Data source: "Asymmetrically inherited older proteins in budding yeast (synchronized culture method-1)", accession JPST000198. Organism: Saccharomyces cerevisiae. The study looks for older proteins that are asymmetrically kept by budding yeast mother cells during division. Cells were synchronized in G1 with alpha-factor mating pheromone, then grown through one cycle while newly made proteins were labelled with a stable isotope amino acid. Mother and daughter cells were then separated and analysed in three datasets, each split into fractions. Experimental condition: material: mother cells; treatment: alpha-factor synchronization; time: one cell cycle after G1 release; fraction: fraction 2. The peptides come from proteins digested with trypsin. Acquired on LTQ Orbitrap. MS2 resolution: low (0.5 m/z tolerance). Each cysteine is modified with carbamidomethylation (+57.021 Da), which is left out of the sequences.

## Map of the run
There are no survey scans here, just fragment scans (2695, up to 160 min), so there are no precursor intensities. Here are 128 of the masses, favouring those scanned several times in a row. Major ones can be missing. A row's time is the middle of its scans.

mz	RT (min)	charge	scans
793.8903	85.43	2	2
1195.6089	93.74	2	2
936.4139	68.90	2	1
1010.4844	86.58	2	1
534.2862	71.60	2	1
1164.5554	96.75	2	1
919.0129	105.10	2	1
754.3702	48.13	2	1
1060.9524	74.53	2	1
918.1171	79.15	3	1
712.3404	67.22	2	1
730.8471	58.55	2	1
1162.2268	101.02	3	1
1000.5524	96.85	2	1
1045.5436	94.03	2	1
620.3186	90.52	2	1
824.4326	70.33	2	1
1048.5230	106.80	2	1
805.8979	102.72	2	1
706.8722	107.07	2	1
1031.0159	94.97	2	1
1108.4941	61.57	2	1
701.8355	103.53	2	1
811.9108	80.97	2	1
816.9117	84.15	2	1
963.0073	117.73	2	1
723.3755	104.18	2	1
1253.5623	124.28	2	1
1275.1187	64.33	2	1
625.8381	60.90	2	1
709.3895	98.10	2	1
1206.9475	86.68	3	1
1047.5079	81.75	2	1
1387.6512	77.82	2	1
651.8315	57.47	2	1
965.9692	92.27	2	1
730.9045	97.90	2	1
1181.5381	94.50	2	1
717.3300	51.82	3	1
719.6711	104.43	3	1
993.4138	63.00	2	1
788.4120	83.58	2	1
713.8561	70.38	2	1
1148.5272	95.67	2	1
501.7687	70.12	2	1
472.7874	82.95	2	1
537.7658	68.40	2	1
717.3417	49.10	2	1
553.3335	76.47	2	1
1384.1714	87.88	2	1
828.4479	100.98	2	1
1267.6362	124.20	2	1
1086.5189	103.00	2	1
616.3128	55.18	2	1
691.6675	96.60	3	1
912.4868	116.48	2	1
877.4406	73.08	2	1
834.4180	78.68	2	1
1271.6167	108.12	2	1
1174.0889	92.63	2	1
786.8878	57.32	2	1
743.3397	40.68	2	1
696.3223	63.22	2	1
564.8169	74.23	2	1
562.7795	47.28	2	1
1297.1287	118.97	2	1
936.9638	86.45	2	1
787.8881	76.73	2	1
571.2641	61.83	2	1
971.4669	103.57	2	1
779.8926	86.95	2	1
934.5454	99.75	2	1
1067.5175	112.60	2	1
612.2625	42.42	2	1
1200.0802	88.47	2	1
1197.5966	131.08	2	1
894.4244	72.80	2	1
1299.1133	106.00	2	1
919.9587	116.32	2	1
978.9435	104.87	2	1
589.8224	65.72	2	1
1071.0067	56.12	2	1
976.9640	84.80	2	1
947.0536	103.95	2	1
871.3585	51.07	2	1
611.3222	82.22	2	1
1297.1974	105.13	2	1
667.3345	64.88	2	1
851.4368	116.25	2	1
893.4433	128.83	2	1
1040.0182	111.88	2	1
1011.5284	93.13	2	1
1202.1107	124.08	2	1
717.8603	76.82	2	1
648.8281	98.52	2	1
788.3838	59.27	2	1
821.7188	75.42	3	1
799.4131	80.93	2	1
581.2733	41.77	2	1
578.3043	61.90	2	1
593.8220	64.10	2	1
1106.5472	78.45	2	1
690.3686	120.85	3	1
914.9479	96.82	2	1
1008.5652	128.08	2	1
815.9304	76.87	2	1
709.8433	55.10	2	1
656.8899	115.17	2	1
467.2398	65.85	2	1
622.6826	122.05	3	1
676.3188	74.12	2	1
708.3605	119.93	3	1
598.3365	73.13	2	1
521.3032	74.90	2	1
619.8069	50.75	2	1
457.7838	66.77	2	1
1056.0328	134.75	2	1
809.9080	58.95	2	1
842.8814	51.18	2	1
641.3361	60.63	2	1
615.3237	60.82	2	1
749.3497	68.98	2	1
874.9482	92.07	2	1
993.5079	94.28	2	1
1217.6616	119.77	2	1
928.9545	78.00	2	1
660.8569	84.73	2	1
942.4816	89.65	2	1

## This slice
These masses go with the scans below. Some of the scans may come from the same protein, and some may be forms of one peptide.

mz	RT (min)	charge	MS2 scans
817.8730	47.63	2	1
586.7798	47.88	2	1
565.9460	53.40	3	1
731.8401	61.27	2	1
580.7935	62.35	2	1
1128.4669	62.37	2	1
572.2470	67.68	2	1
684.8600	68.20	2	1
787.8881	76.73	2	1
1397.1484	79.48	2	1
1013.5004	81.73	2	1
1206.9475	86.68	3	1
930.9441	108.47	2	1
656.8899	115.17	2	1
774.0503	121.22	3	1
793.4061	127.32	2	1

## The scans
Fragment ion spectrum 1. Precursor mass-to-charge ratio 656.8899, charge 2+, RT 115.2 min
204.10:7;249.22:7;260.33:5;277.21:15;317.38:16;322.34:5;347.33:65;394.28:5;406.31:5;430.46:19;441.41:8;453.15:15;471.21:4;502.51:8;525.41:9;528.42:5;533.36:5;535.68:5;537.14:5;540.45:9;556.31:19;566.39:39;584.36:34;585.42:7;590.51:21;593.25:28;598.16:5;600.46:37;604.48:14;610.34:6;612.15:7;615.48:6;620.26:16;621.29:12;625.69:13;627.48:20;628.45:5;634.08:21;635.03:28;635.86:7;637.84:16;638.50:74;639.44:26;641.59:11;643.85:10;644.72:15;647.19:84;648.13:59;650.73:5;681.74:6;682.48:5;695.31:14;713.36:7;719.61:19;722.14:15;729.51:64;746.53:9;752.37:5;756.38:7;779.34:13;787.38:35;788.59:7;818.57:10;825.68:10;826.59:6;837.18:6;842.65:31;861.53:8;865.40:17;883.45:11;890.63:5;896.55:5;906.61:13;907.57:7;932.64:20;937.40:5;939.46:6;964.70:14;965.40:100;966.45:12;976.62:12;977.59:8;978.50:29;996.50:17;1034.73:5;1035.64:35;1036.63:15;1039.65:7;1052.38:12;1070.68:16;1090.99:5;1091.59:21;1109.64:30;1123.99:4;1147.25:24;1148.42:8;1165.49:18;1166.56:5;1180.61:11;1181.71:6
Assignments:
204.10  y2 +GK
317.38  y3 +L
430.46  y4 +I
600.46  y6 +GL
729.51  y7 +E
842.65  y8 +L
1070.68  y10 +DL
471.21  b4
584.36  b5 +L
713.36  b6 +E
883.45  b8 +GL
996.50  b9 +I
1109.64  b10 +L
525.41  y5-18
566.39  b5-18
752.37  b7-18
1091.59  b10-18
556.31  a5
585.42  b5 13C
Best hit: ELDLLEGLILGK
Probability correct: 99%
Source protein: HDA1 complex subunit 2 (HDA2, Q06629)

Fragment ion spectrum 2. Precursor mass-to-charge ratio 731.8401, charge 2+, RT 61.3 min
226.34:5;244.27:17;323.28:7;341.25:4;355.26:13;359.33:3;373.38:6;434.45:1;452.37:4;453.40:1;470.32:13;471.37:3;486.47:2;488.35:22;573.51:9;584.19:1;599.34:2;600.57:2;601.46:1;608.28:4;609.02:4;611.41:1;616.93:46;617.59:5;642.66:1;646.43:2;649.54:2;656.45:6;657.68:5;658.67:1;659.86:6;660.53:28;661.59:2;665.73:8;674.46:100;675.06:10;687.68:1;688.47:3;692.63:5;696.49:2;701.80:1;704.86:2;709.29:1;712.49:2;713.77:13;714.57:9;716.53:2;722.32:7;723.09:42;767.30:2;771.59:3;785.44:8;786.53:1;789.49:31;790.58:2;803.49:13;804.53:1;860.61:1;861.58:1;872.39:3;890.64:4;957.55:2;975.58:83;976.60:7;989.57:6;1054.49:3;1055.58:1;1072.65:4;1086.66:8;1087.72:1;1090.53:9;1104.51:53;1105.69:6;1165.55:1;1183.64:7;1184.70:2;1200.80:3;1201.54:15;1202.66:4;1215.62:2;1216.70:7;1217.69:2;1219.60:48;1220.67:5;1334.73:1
Assignments:
244.27  y2 +PK
373.38  y3 +E
486.47  y4 +I
573.51  y5 +S
660.53  y6 +S
789.49  y7 +E
975.58  y8 +W
1104.51  y9 +E
616.93  y10^2+ +K
359.33  b3 +DDK
488.35  b4 +E
674.46  b5 +W
803.49  b6 +E
890.64  b7 +S
1090.53  b9 +SI
1219.60  b10 +E
226.34  y2-18
355.26  y3-18
771.59  y7-18
1086.66  y9-18
1215.62  y10-17
341.25  b3-18
470.32  b4-18
656.45  b5-18
785.44  b6-18
872.39  b7-18
1072.65  b9-18
1201.54  b10-18
646.43  a5
723.09  precursor-18^2+
661.59  y6 13C
790.58  y7 13C
804.53  b6 13C
976.60  y8 13C
1087.72  y9-18 13C
1105.69  y9 13C
1220.67  b10 13C
Best hit: DDKEWESSIEPK
Probability correct: 99%
Source protein: UPF0674 endoplasmic reticulum membrane protein YNR021W (YNR021W, P53723)

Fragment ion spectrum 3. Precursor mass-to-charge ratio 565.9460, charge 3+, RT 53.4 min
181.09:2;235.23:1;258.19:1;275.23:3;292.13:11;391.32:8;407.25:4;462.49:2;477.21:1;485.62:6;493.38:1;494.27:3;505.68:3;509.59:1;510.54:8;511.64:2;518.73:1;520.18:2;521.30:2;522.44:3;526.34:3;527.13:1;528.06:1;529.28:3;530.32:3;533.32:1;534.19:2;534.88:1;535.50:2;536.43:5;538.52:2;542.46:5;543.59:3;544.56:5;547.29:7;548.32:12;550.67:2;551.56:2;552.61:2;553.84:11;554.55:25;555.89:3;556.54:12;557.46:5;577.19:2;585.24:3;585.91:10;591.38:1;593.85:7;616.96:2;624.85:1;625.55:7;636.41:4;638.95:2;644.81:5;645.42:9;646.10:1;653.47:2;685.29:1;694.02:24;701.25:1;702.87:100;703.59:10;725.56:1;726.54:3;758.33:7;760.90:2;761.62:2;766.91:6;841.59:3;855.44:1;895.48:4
Assignments:
510.54  y4
625.55  y5 +D
726.54  y6 +T
841.59  y7 +D
645.42  y11^2+
702.87  y12^2+ +D
292.13  b2 +YQ
407.25  b3 +D
593.85  b10^2+
694.02  y12-18^2+
275.23  b2-17
511.64  y4 13C
Best hit: YQDLSNK(+6)DTDLTDR(+6)
Probability correct: 99%
Source protein: EH domain-containing and endocytosis protein 1 (EDE1, P34216)

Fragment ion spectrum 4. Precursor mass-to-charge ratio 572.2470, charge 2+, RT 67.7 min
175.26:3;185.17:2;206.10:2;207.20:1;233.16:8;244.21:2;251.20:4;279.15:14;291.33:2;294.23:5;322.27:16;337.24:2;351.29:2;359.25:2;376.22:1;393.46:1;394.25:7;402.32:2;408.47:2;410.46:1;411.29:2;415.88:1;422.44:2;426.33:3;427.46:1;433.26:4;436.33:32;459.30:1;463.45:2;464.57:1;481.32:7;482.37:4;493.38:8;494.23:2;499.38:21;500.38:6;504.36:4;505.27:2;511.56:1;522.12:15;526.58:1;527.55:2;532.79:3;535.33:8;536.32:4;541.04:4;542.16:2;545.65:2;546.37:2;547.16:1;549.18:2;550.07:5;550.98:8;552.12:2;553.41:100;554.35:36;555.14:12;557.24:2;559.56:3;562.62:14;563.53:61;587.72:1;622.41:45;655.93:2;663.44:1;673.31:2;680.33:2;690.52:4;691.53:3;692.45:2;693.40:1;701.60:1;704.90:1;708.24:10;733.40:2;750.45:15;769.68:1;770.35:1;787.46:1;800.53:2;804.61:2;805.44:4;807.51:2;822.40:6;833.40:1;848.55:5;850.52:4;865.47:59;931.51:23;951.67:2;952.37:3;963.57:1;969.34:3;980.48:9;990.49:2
Assignments:
175.26  y1 +R
322.27  y2 +F
436.33  y3 +N
622.41  y4 +W
750.45  y5 +Q
865.47  y6 +D
433.26  y6^2+
980.48  y7 +D
279.15  b2 +YD
394.25  b3 +D
522.12  b4 +Q
708.24  b5 +W
822.40  b6 +N
969.34  b7 +F
733.40  y5-17
805.44  b6-17
952.37  b7-17
251.20  a2
680.33  a5
563.53  precursor-18^2+
Best hit: YDDQWNFR
Probability correct: 99%
Source protein: 5-oxoprolinase (OXP1, P28273)

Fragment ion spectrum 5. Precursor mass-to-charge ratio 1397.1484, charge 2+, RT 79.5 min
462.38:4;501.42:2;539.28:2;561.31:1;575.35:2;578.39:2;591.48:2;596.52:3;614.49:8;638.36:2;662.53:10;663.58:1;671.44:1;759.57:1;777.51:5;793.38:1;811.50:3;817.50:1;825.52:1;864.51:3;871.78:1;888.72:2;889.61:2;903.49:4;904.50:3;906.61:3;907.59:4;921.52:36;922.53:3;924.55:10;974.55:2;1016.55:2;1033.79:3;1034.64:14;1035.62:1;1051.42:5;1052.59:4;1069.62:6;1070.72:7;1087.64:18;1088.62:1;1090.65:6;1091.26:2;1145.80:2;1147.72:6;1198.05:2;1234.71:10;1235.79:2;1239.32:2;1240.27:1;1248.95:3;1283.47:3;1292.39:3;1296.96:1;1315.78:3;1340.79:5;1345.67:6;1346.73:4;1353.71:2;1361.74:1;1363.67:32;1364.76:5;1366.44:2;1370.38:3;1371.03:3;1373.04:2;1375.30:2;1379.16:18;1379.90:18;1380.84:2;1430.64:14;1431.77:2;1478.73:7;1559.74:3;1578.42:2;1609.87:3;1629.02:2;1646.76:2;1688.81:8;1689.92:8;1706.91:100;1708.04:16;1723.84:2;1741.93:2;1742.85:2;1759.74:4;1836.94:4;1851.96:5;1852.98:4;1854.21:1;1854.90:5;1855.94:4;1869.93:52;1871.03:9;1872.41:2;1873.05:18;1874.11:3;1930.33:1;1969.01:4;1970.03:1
Assignments:
462.38  y4
591.48  y5 +E
662.53  y6 +A
777.51  y7 +D
864.51  y8 +S
921.52  y9 +G
1034.64  y10 +I
1147.72  y11 +L
1234.71  y12 +S
1363.67  y13 +E
1478.73  y14 +D
1609.87  y15 +M
1706.91  y16 +P
1869.93  y17 +Y
1969.01  y18 +V
1090.65  y20^2+ +PN
1292.39  y24^2+
1340.79  y25^2+ +P
614.49  b6
924.55  b9 +PNV
1087.64  b10 +Y
1315.78  b12 +PM
1430.64  b13 +D
1559.74  b14 +E
1873.05  b17 +SLI
903.49  y9-18
1345.67  y13-18
1688.81  y16-18
1851.96  y17-18
596.52  b6-18
906.61  b9-18
907.59  b9-17
1069.62  b10-18
1070.72  b10-17
1741.93  b16-18
663.58  y6 13C
922.53  y9 13C
1035.62  y10 13C
1088.62  b10 13C
1235.79  y12 13C
1364.76  y13 13C
1431.77  b13 13C
1708.04  y16 13C
1871.03  y17 13C
1874.11  b17 13C
1970.03  y18 13C
Best hit: LPSTSQPNVYPMDESLIGSDAESNNK
Probability correct: 99%
Source protein: 6-phosphogluconolactonase 3 (SOL3, P38858)

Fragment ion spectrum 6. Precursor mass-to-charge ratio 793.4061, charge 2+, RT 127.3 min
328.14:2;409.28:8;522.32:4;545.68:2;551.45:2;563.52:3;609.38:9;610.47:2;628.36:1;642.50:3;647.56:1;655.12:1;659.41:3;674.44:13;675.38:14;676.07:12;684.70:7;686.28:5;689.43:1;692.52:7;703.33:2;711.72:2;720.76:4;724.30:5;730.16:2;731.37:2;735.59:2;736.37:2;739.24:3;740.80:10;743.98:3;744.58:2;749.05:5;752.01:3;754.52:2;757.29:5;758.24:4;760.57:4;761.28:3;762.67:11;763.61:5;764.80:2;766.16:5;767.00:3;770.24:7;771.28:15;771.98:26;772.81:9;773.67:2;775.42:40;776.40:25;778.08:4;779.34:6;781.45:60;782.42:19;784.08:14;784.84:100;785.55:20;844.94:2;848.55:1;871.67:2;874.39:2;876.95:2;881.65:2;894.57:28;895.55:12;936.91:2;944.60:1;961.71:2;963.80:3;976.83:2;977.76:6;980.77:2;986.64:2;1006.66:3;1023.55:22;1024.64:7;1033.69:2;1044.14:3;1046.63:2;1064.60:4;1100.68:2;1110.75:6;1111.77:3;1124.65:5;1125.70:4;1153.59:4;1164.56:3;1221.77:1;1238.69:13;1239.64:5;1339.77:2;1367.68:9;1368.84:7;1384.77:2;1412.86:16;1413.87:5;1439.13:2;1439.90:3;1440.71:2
Assignments: none made
Best hit: unknown

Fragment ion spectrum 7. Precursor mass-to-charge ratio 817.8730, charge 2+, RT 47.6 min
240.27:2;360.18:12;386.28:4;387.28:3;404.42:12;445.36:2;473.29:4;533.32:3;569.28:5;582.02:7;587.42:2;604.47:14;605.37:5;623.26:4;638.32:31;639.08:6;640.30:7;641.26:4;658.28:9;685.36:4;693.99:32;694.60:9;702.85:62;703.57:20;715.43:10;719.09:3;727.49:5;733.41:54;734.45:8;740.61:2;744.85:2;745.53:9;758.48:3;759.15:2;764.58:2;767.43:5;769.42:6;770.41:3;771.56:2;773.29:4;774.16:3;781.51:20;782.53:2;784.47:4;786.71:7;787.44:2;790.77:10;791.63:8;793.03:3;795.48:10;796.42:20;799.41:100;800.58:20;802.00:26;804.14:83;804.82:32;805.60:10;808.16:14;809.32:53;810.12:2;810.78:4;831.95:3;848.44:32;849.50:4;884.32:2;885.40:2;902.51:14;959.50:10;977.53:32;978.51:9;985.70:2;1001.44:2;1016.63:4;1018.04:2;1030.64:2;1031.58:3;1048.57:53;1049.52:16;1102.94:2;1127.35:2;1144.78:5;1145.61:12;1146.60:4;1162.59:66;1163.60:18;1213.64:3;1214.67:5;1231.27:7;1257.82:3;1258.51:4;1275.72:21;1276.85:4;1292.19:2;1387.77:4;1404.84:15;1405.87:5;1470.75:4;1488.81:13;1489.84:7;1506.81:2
Assignments:
404.42  y3 +KEK
533.32  y4 +E
604.47  y5 +A
733.41  y6 +E
848.44  y7 +D
977.53  y8 +E
1048.57  y9 +A
1162.59  y10 +N
582.02  y10^2+
1275.72  y11 +L
638.32  y11^2+
1404.84  y12 +E
702.85  y12^2+
767.43  y13^2+ +E
360.18  b3 +TEE
473.29  b4 +L
658.28  b6 +NA
787.44  b7 +E
902.51  b8 +D
1488.81  b13
386.28  y3-18
715.43  y6-18
959.50  y8-18
1030.64  y9-18
1145.61  y10-17
1387.77  y12-17
693.99  y12-18^2+
569.28  b5-18
640.30  b6-18
769.42  b7-18
1213.64  b11-18
1470.75  b13-18
445.36  a4
809.32  precursor-18^2+
605.37  y5 13C
734.45  y6 13C
849.50  y7 13C
978.51  y8 13C
1049.52  y9 13C
1146.60  y10-17 13C
1163.60  y10 13C
1276.85  y11 13C
1405.87  y12 13C
1489.84  b13 13C
Best hit: TEELNAEDEAEKEK
Probability correct: 99%
Source protein: DnaJ-like protein 1 (DJP1, P40564)

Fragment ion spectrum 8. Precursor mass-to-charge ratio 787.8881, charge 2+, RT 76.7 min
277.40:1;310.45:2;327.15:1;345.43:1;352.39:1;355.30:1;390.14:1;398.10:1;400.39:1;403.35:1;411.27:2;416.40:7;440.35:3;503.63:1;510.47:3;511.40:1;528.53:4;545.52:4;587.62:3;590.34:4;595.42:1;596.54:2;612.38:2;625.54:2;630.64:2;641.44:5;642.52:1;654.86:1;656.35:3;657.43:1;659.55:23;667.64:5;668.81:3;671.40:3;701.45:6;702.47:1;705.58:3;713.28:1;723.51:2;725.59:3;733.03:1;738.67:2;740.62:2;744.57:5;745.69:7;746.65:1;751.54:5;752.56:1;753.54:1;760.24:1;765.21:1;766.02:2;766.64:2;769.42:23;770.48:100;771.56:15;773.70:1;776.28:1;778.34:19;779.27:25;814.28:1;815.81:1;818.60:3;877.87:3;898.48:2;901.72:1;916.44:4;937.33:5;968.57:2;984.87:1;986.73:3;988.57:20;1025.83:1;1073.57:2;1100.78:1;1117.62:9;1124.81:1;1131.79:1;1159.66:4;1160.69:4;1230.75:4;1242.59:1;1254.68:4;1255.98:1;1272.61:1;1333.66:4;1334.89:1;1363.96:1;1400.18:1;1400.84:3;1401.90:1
Assignments:
416.40  y3 +IQR
545.52  y4 +E
659.55  y5 +N
988.57  y8 +SLE
1117.62  y9 +E
1230.75  y10 +I
723.51  y12^2+ +SQ
916.44  b8
1159.66  b10 +NE
1400.84  b12 +IQ
641.44  y5-18
440.35  b4-18
656.35  b6-18
769.42  b7-18
770.48  b7-17
898.48  b8-18
1254.68  b11-18
779.27  precursor-18^2+
771.56  b7-17 13C
1401.90  b12 13C
Best hit: ESQIESLENEIQR
Probability correct: 99%
Source protein: Protein MUM2 (MUM2, P38236)

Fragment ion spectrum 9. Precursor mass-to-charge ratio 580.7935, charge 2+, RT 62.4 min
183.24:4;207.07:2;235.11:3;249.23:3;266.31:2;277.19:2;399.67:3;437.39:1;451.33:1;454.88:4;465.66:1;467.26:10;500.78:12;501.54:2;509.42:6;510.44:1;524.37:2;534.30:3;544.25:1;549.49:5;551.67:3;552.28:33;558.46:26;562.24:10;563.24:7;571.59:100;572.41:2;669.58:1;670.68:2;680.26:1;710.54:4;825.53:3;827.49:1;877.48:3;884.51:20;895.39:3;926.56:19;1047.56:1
Assignments:
266.31  y2 +LK(+6)
710.54  y6
825.53  y7 +D
926.56  y8 +T
235.11  b2 +YA
895.39  b8
249.23  y2-17
454.88  y8-18^2+
877.48  b8-18
207.07  a2
571.59  precursor-18^2+
Best hit: YATDSIEDLK(+6)
Probability correct: 99%
Source protein: Meiotic sister chromatid recombination protein 1 (MSC1, Q03104)

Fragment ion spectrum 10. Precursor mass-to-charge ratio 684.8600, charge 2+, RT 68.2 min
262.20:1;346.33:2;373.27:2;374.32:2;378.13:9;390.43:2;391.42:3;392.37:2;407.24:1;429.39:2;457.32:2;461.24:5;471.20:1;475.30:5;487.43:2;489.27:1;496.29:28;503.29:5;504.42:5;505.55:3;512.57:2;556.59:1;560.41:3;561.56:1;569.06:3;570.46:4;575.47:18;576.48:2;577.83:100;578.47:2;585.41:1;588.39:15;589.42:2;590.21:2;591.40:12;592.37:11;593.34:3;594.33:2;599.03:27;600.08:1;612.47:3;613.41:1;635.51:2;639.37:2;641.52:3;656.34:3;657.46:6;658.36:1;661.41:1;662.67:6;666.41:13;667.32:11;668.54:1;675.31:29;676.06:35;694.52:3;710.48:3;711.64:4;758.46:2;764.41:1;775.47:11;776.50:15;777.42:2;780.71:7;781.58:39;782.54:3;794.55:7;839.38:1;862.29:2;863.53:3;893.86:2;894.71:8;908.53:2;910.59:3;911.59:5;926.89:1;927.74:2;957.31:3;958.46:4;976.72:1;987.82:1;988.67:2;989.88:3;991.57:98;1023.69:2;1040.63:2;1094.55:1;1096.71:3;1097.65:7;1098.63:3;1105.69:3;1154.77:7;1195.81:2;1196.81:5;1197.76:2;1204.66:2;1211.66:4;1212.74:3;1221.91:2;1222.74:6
Assignments:
694.52  y6
781.58  y7 +S
894.71  y8 +I
991.57  y9 +P
496.29  y9^2+
1154.77  y10 +Y
577.83  y10^2+
378.13  b3 +VDY
475.30  b4 +P
588.39  b5 +I
675.31  b6 +S
570.46  b5-18
657.46  b6-18
560.41  a5
676.06  precursor-18^2+
589.42  b5 13C
658.36  b6-18 13C
782.54  y7 13C
Best hit: VDYPISLNDAQK(+6)
Probability correct: 99%
Source protein: Protein SIS1 (SIS1, P25294)

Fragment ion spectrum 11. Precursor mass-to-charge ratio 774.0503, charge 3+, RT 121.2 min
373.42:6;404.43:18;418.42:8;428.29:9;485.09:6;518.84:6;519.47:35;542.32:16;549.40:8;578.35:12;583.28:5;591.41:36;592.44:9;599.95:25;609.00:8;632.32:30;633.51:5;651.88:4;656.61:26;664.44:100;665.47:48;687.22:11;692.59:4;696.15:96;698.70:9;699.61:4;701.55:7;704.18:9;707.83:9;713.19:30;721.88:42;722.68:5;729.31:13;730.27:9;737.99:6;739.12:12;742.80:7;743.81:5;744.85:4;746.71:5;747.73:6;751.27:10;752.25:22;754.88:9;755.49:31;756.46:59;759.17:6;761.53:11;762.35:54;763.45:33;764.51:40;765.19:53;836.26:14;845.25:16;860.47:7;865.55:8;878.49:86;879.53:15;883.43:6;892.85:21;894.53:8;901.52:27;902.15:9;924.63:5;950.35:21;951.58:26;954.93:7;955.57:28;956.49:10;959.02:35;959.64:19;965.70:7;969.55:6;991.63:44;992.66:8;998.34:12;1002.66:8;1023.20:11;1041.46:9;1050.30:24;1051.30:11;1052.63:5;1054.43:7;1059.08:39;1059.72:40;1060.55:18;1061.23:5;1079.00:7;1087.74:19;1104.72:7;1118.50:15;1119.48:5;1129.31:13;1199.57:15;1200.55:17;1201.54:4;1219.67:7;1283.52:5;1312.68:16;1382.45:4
Assignments:
404.43  y4
632.32  y6 +ID
878.49  y8 +DM
991.63  y9 +L
1104.72  y10 +L
1219.67  y11 +D
965.70  y17^2+
1023.20  y18^2+ +D
609.00  b10^2+
721.88  b12^2+ +LL
845.25  b14^2+ +DM
959.02  b16^2+ +ID
1002.66  b17^2+ +S
1059.08  b18^2+ +L
860.47  y8-18
969.55  b8-17
599.95  b10-18^2+
656.61  b11-18^2+
1050.30  b18-18^2+
519.47  y5 or b4
901.52  b15^2+ or y16^2+
633.51  y6 13C
879.53  y8 13C
992.66  y9 13C
Best hit: QFDKPQLEDDLLDMIDSLGK
Probability correct: 99%
Source protein: Family of serine hydrolases 3 (FSH3, Q99369)

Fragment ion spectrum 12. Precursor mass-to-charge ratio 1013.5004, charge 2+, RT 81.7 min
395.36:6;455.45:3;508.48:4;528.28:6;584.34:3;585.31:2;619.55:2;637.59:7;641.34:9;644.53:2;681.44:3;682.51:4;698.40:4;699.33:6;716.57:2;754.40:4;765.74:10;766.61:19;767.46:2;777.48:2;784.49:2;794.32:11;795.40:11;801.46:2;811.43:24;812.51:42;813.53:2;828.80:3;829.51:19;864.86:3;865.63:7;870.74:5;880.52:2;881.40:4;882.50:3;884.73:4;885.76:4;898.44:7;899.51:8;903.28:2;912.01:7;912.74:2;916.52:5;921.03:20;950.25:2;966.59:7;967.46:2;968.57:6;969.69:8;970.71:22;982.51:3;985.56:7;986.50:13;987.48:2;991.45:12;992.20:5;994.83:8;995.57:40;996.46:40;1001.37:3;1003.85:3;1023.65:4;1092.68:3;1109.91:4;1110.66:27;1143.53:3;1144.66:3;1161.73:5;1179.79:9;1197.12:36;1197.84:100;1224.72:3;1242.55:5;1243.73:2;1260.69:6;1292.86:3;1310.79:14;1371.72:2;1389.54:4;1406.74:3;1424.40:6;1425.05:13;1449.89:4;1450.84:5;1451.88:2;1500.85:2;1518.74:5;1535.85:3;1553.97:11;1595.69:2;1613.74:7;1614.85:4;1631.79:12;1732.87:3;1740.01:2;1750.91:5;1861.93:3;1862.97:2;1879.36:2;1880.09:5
Assignments:
395.36  y3 +LEK(+6)
508.48  y4 +I
637.59  y5 +E
766.61  y6 +E
865.63  y7 +V
966.59  y8 +T
1023.65  y9 +G
1110.66  y10 +S
1197.84  y11 +S
1310.79  y12 +I
1425.05  y13 +N
1553.97  y14 +E
1740.01  y16 +GE
870.74  y16^2+
921.03  y17^2+ +T
716.57  b7
829.51  b8 +I
916.52  b9 +S
1161.73  b12 +SGT
1260.69  b13 +V
1518.74  b15 +EE
1631.79  b16 +I
619.55  y5-18
1092.68  y10-18
1179.79  y11-18
1292.86  y12-18
1535.85  y14-18
455.45  b5-18
584.34  b6-18
698.40  b7-18
699.33  b7-17
811.43  b8-18
812.51  b8-17
898.44  b9-18
899.51  b9-17
985.56  b10-18
986.50  b10-17
1143.53  b12-18
1144.66  b12-17
1371.72  b14-18
1500.85  b15-18
1613.74  b16-18
801.46  a8
767.46  y6 13C
813.53  b8-17 13C
967.46  y8 13C
987.48  b10-17 13C
Best hit: ANTGEENISSGTVEEILEK(+6)
Probability correct: 99%
Source protein: Sphingoid long chain base kinase 4 (LCB4, Q12246)

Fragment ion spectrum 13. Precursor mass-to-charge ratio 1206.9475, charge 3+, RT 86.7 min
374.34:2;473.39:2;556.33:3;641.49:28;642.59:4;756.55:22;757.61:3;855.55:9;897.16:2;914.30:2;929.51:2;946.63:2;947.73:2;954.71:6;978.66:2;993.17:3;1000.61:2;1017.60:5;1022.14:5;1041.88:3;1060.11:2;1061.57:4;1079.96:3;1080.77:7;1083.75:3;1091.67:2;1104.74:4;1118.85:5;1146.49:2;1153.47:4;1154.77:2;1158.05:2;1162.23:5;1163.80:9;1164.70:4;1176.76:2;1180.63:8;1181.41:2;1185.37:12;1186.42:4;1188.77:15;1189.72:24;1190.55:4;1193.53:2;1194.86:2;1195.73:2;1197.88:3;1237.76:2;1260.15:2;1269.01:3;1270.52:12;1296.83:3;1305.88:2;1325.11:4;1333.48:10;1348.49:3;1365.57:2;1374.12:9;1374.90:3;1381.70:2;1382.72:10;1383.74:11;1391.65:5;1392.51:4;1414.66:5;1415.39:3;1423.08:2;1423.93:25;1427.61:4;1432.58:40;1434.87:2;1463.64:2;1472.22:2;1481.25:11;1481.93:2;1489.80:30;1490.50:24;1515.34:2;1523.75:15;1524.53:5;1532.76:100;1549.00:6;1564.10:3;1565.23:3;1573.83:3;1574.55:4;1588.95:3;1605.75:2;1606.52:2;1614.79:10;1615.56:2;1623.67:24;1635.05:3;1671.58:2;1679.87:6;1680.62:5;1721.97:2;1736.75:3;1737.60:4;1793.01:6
Assignments:
374.34  y3 +LNK
473.39  y4 +V
641.49  y6 +PA
756.55  y7 +D
855.55  y8 +V
954.71  y9 +V
1083.75  y10 +E
1296.83  y12 +VN
1383.74  y13 +S
993.17  y19^2+
1270.52  y24^2+
1348.49  y25^2+ +R
1532.76  y29^2+
1588.95  y30^2+ +I
556.33  b5
1080.77  b10
1305.88  b12 +PQ
1434.87  b13 +E
1635.05  b15 +EA
1721.97  b16 +S
1793.01  b17 +A
897.16  b17^2+
1061.57  b20^2+ +TNN
1118.85  b21^2+ +N
1162.23  b22^2+ +S
1333.48  b25^2+ +VNE
1432.58  b27^2+ +VV
1489.80  b28^2+ +D
1573.83  b30^2+ +PA
1623.67  b31^2+ +V
1679.87  b32^2+ +L
1180.63  y11-17
1374.12  b26-18^2+ or b26-17^2+
1382.72  b26^2+ or y26-18^2+
1523.75  y29-17^2+ or y29-18^2+
1614.79  b31-18^2+ or b31-17^2+
642.59  y6 13C
757.61  y7 13C
Best hit: VDDLIPLASRPQEEASATNNNSVNEVVDPAVLNK
Probability correct: 99%
Source protein: mRNA 3'-end-processing protein RNA15 (RNA15, P25299)

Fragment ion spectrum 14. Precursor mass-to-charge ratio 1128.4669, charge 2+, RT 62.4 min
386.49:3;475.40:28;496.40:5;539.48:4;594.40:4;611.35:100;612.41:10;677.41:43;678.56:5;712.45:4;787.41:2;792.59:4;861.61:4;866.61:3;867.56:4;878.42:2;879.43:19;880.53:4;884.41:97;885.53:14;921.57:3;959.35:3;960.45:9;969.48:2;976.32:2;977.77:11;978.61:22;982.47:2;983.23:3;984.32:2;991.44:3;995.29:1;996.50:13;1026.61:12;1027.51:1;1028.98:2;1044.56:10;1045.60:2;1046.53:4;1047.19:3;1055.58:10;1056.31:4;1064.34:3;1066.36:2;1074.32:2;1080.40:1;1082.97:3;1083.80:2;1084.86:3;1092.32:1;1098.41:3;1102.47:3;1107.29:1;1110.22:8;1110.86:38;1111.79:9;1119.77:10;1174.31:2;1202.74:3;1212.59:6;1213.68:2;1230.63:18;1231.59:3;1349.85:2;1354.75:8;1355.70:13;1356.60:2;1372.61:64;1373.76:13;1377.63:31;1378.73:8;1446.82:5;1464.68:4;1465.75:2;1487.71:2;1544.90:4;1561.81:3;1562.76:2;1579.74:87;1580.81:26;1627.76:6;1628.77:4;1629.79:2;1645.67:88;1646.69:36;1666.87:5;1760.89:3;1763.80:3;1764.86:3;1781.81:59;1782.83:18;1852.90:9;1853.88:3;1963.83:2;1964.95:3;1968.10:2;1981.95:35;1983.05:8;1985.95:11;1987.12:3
Assignments:
475.40  y4
677.41  y6 +SD
879.43  y8 +SD
1026.61  y9 +F
1372.61  y11 +CW
1487.71  y12 +D
1645.67  y14 +TG
1760.89  y15 +D
1985.95  y17 +PQ
496.40  b4
611.35  b5 +D
712.45  b6 +T
884.41  b8 +GD
1044.56  b9 +C
1230.63  b10 +W
1377.63  b11 +F
1464.68  b12 +S
1579.74  b13 +D
1666.87  b14 +S
1781.81  b15 +D
1852.90  b16 +A
1981.95  b17 +E
1055.58  b18^2+ +Q
1354.75  y11-18
1355.70  y11-17
1627.76  y14-18
594.40  b5-17
866.61  b8-18
867.56  b8-17
1446.82  b12-18
1561.81  b13-18
1763.80  b15-18
1764.86  b15-17
1963.83  b17-18
1964.95  b17-17
1119.77  precursor-18^2+
612.41  b5 13C
678.56  y6 13C
880.53  y8 13C
885.53  b8 13C
1045.60  b9 13C
1231.59  b10 13C
1356.60  y11-17 13C
1373.76  y11 13C
1378.73  b11 13C
1465.75  b12 13C
1580.81  b13 13C
1646.69  y14 13C
1782.83  b15 13C
1853.88  b16 13C
1983.05  b17 13C
1987.12  y17 13C
Best hit: RNPQDTGDCWFSDSDAEQK
Probability correct: 99%
Source protein: Protein-lysine N-methyltransferase EFM4 (EFM4, P40516)

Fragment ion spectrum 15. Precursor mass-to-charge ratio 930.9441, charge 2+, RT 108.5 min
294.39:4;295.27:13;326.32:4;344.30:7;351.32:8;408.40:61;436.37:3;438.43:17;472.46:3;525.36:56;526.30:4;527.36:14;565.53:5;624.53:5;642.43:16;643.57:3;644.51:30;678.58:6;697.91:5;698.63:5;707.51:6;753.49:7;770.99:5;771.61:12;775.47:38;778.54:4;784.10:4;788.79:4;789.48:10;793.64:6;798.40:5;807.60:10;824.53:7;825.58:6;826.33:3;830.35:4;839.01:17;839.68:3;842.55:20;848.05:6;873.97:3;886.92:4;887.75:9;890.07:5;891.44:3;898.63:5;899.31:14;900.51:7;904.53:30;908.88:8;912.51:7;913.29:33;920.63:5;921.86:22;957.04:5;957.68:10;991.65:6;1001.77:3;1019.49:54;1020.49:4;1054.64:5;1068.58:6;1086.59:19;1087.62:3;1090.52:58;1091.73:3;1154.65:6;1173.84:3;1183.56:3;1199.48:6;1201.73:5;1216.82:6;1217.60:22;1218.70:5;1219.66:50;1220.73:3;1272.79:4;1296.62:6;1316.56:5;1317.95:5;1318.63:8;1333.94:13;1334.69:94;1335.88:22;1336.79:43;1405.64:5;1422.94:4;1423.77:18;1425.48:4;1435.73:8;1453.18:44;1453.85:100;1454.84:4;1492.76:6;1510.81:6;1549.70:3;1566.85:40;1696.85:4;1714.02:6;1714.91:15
Assignments:
436.37  y3 +NFR
807.60  y6 +ELE
920.63  y7 +L
991.65  y8 +A
1154.65  y9 +Y
1054.64  b8
1183.56  b9 +E
1296.62  b10 +L
789.48  y6-18
842.55  a6
921.86  precursor-18^2+
Best hit: YWDELYALELENFR
Probability correct: 90%
Source protein: Protein-lysine N-methyltransferase EFM4 (EFM4, P40516)

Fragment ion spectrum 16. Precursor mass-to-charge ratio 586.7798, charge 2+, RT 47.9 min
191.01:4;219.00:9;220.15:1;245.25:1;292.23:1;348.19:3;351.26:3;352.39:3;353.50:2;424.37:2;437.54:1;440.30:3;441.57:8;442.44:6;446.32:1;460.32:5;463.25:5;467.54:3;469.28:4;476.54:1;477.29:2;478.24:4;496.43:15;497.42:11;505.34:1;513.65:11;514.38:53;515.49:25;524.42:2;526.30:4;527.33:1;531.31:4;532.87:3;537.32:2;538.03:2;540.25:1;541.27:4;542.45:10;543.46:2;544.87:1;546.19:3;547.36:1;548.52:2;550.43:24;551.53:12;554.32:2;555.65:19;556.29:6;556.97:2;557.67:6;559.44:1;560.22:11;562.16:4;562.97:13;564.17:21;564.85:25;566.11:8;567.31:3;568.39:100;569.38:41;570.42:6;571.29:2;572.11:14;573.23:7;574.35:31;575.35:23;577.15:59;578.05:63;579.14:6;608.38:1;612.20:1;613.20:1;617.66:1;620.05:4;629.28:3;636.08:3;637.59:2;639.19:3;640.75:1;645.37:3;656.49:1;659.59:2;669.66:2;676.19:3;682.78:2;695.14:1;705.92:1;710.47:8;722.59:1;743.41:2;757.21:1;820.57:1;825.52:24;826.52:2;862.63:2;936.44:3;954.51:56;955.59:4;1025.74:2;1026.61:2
Assignments:
710.47  y6
825.52  y7 +D
954.51  y8 +E
513.65  y9^2+ +A
219.00  b2 +FA
348.19  b3 +E
463.25  b4 +D
936.44  y8-18
560.22  b5-18
191.01  a2
826.52  y7 13C
955.59  y8 13C
Best hit: FAEDDQNSLK(+6)
Probability correct: 98%
Source protein: UBA domain-containing protein RUP1 (RUP1, Q12242)

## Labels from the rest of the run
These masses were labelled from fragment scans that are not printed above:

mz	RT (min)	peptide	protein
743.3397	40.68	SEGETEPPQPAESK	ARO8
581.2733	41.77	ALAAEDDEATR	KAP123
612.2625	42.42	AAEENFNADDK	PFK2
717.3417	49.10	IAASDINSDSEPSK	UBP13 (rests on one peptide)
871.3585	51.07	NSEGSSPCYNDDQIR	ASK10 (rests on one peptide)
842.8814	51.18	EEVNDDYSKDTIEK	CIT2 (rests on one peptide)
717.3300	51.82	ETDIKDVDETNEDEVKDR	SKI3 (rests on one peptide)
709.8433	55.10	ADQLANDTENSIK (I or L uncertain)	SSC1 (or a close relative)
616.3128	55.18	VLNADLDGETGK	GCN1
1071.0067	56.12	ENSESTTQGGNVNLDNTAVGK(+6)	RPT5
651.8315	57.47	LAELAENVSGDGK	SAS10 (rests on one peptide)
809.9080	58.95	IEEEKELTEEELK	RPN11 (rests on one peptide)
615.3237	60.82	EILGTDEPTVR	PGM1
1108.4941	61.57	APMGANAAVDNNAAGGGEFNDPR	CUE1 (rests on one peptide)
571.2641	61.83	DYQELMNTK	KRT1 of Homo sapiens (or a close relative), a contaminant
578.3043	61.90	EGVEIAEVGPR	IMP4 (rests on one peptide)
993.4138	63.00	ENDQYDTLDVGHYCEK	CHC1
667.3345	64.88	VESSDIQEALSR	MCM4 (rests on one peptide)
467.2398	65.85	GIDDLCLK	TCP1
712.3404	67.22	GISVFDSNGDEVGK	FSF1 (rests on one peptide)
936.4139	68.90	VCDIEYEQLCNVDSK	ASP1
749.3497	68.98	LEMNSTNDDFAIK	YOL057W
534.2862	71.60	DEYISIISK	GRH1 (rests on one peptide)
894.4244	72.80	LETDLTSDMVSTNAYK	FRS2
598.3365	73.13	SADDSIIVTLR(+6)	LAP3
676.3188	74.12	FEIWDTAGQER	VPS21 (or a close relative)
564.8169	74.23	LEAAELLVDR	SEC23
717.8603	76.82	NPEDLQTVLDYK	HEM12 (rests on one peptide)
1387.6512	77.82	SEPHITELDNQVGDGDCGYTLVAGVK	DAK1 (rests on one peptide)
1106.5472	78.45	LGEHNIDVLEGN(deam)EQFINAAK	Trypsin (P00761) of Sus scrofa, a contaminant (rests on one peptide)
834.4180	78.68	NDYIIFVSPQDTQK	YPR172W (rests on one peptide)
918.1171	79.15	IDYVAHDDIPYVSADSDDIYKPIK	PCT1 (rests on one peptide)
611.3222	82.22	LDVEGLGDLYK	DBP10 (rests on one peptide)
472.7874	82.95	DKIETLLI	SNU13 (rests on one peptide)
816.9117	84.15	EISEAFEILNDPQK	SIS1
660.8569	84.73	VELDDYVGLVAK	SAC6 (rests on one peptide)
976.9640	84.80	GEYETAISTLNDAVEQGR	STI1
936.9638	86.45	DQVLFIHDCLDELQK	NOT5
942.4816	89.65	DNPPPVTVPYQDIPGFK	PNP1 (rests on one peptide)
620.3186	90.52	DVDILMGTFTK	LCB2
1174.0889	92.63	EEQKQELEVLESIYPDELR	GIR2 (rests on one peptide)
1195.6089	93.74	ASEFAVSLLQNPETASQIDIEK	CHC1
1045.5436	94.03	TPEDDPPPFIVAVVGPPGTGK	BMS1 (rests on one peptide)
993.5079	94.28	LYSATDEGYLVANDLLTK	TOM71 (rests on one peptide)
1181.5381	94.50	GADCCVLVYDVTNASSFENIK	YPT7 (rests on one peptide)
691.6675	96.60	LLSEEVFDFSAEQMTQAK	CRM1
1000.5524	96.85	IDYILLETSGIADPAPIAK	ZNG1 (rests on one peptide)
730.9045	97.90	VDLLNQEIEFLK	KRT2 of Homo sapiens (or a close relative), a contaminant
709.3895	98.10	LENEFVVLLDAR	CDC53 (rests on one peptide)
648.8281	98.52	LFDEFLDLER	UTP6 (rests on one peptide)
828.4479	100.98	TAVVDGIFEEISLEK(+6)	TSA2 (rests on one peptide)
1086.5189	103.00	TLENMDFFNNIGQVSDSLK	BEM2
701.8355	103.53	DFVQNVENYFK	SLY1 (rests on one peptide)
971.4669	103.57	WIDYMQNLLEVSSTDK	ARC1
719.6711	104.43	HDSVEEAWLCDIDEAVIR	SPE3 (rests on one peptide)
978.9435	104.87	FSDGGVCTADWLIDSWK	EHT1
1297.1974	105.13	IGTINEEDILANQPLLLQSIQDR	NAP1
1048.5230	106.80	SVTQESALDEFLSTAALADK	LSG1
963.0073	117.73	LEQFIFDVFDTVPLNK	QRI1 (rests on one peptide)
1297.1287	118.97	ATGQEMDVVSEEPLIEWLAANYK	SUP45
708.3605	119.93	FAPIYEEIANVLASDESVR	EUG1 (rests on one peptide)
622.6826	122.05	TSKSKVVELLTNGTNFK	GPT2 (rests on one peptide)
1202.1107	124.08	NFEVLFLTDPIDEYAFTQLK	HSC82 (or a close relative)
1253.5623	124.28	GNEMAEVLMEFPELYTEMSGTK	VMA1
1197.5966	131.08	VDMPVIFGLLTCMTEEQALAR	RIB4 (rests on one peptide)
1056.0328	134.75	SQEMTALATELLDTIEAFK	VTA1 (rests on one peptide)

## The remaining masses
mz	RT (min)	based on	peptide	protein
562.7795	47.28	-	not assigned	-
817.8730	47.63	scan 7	TEELNAEDEAEKEK	DJP1
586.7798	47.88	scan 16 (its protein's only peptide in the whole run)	FAEDDQNSLK(+6)	RUP1 (rests on one peptide)
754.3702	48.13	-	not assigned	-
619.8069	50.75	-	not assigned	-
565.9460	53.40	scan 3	YQDLSNK(+6)DTDLTDR(+6)	EDE1
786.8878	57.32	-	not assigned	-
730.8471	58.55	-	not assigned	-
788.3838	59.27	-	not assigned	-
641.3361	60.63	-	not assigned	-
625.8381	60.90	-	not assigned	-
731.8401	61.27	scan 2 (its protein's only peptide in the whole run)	DDKEWESSIEPK	YNR021W (rests on one peptide)
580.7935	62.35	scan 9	YATDSIEDLK(+6)	MSC1
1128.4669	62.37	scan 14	RNPQDTGDCWFSDSDAEQK	EFM4
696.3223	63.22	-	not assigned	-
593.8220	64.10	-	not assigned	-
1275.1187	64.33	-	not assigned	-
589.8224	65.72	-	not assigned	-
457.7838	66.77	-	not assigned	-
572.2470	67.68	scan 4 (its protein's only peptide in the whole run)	YDDQWNFR	OXP1 (rests on one peptide)
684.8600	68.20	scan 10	VDYPISLNDAQK(+6)	SIS1
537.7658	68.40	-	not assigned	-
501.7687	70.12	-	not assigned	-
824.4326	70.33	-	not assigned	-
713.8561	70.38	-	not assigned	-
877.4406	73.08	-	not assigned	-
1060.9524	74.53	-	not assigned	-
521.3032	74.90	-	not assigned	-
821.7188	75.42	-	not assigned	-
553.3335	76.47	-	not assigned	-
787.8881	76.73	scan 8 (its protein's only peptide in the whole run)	ESQIESLENEIQR	MUM2 (rests on one peptide)
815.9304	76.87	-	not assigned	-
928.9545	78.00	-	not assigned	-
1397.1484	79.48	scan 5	LPSTSQPNVYPMDESLIGSDAESNNK	SOL3
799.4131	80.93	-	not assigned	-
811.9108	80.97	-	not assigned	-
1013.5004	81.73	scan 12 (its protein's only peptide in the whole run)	ANTGEENISSGTVEEILEK(+6)	LCB4 (rests on one peptide)
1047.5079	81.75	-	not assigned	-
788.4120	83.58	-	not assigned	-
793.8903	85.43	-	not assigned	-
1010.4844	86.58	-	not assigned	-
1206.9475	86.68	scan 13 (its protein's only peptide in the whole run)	VDDLIPLASRPQEEASATNNNSVNEVVDPAVLNK	RNA15 (rests on one peptide)
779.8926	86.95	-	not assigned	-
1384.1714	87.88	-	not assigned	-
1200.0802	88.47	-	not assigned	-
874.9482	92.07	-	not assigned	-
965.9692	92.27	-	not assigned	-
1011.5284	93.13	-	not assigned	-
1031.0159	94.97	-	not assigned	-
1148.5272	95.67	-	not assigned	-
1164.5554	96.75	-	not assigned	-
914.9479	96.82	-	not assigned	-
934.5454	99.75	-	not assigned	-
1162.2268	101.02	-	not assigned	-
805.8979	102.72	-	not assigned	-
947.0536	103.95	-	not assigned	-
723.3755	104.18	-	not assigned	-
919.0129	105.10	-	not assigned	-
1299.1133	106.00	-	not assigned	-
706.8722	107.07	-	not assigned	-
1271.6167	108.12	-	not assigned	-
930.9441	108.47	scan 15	YWDELYALELENFR	EFM4
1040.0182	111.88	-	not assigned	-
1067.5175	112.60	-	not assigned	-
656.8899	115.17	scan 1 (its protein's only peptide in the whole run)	ELDLLEGLILGK	HDA2 (rests on one peptide)
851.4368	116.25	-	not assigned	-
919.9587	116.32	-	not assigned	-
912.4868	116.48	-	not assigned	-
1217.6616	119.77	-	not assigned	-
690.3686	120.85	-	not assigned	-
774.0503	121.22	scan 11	QFDKPQLEDDLLDMIDSLGK	FSH3
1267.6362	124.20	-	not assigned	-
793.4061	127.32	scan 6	not assigned	-
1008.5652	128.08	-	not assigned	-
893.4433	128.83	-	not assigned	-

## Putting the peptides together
- Scans 14 and 15: 2 peptides of Protein-lysine N-methyltransferase EFM4 (EFM4, P40516). These scans cover residues 17-49 of its 229 residues.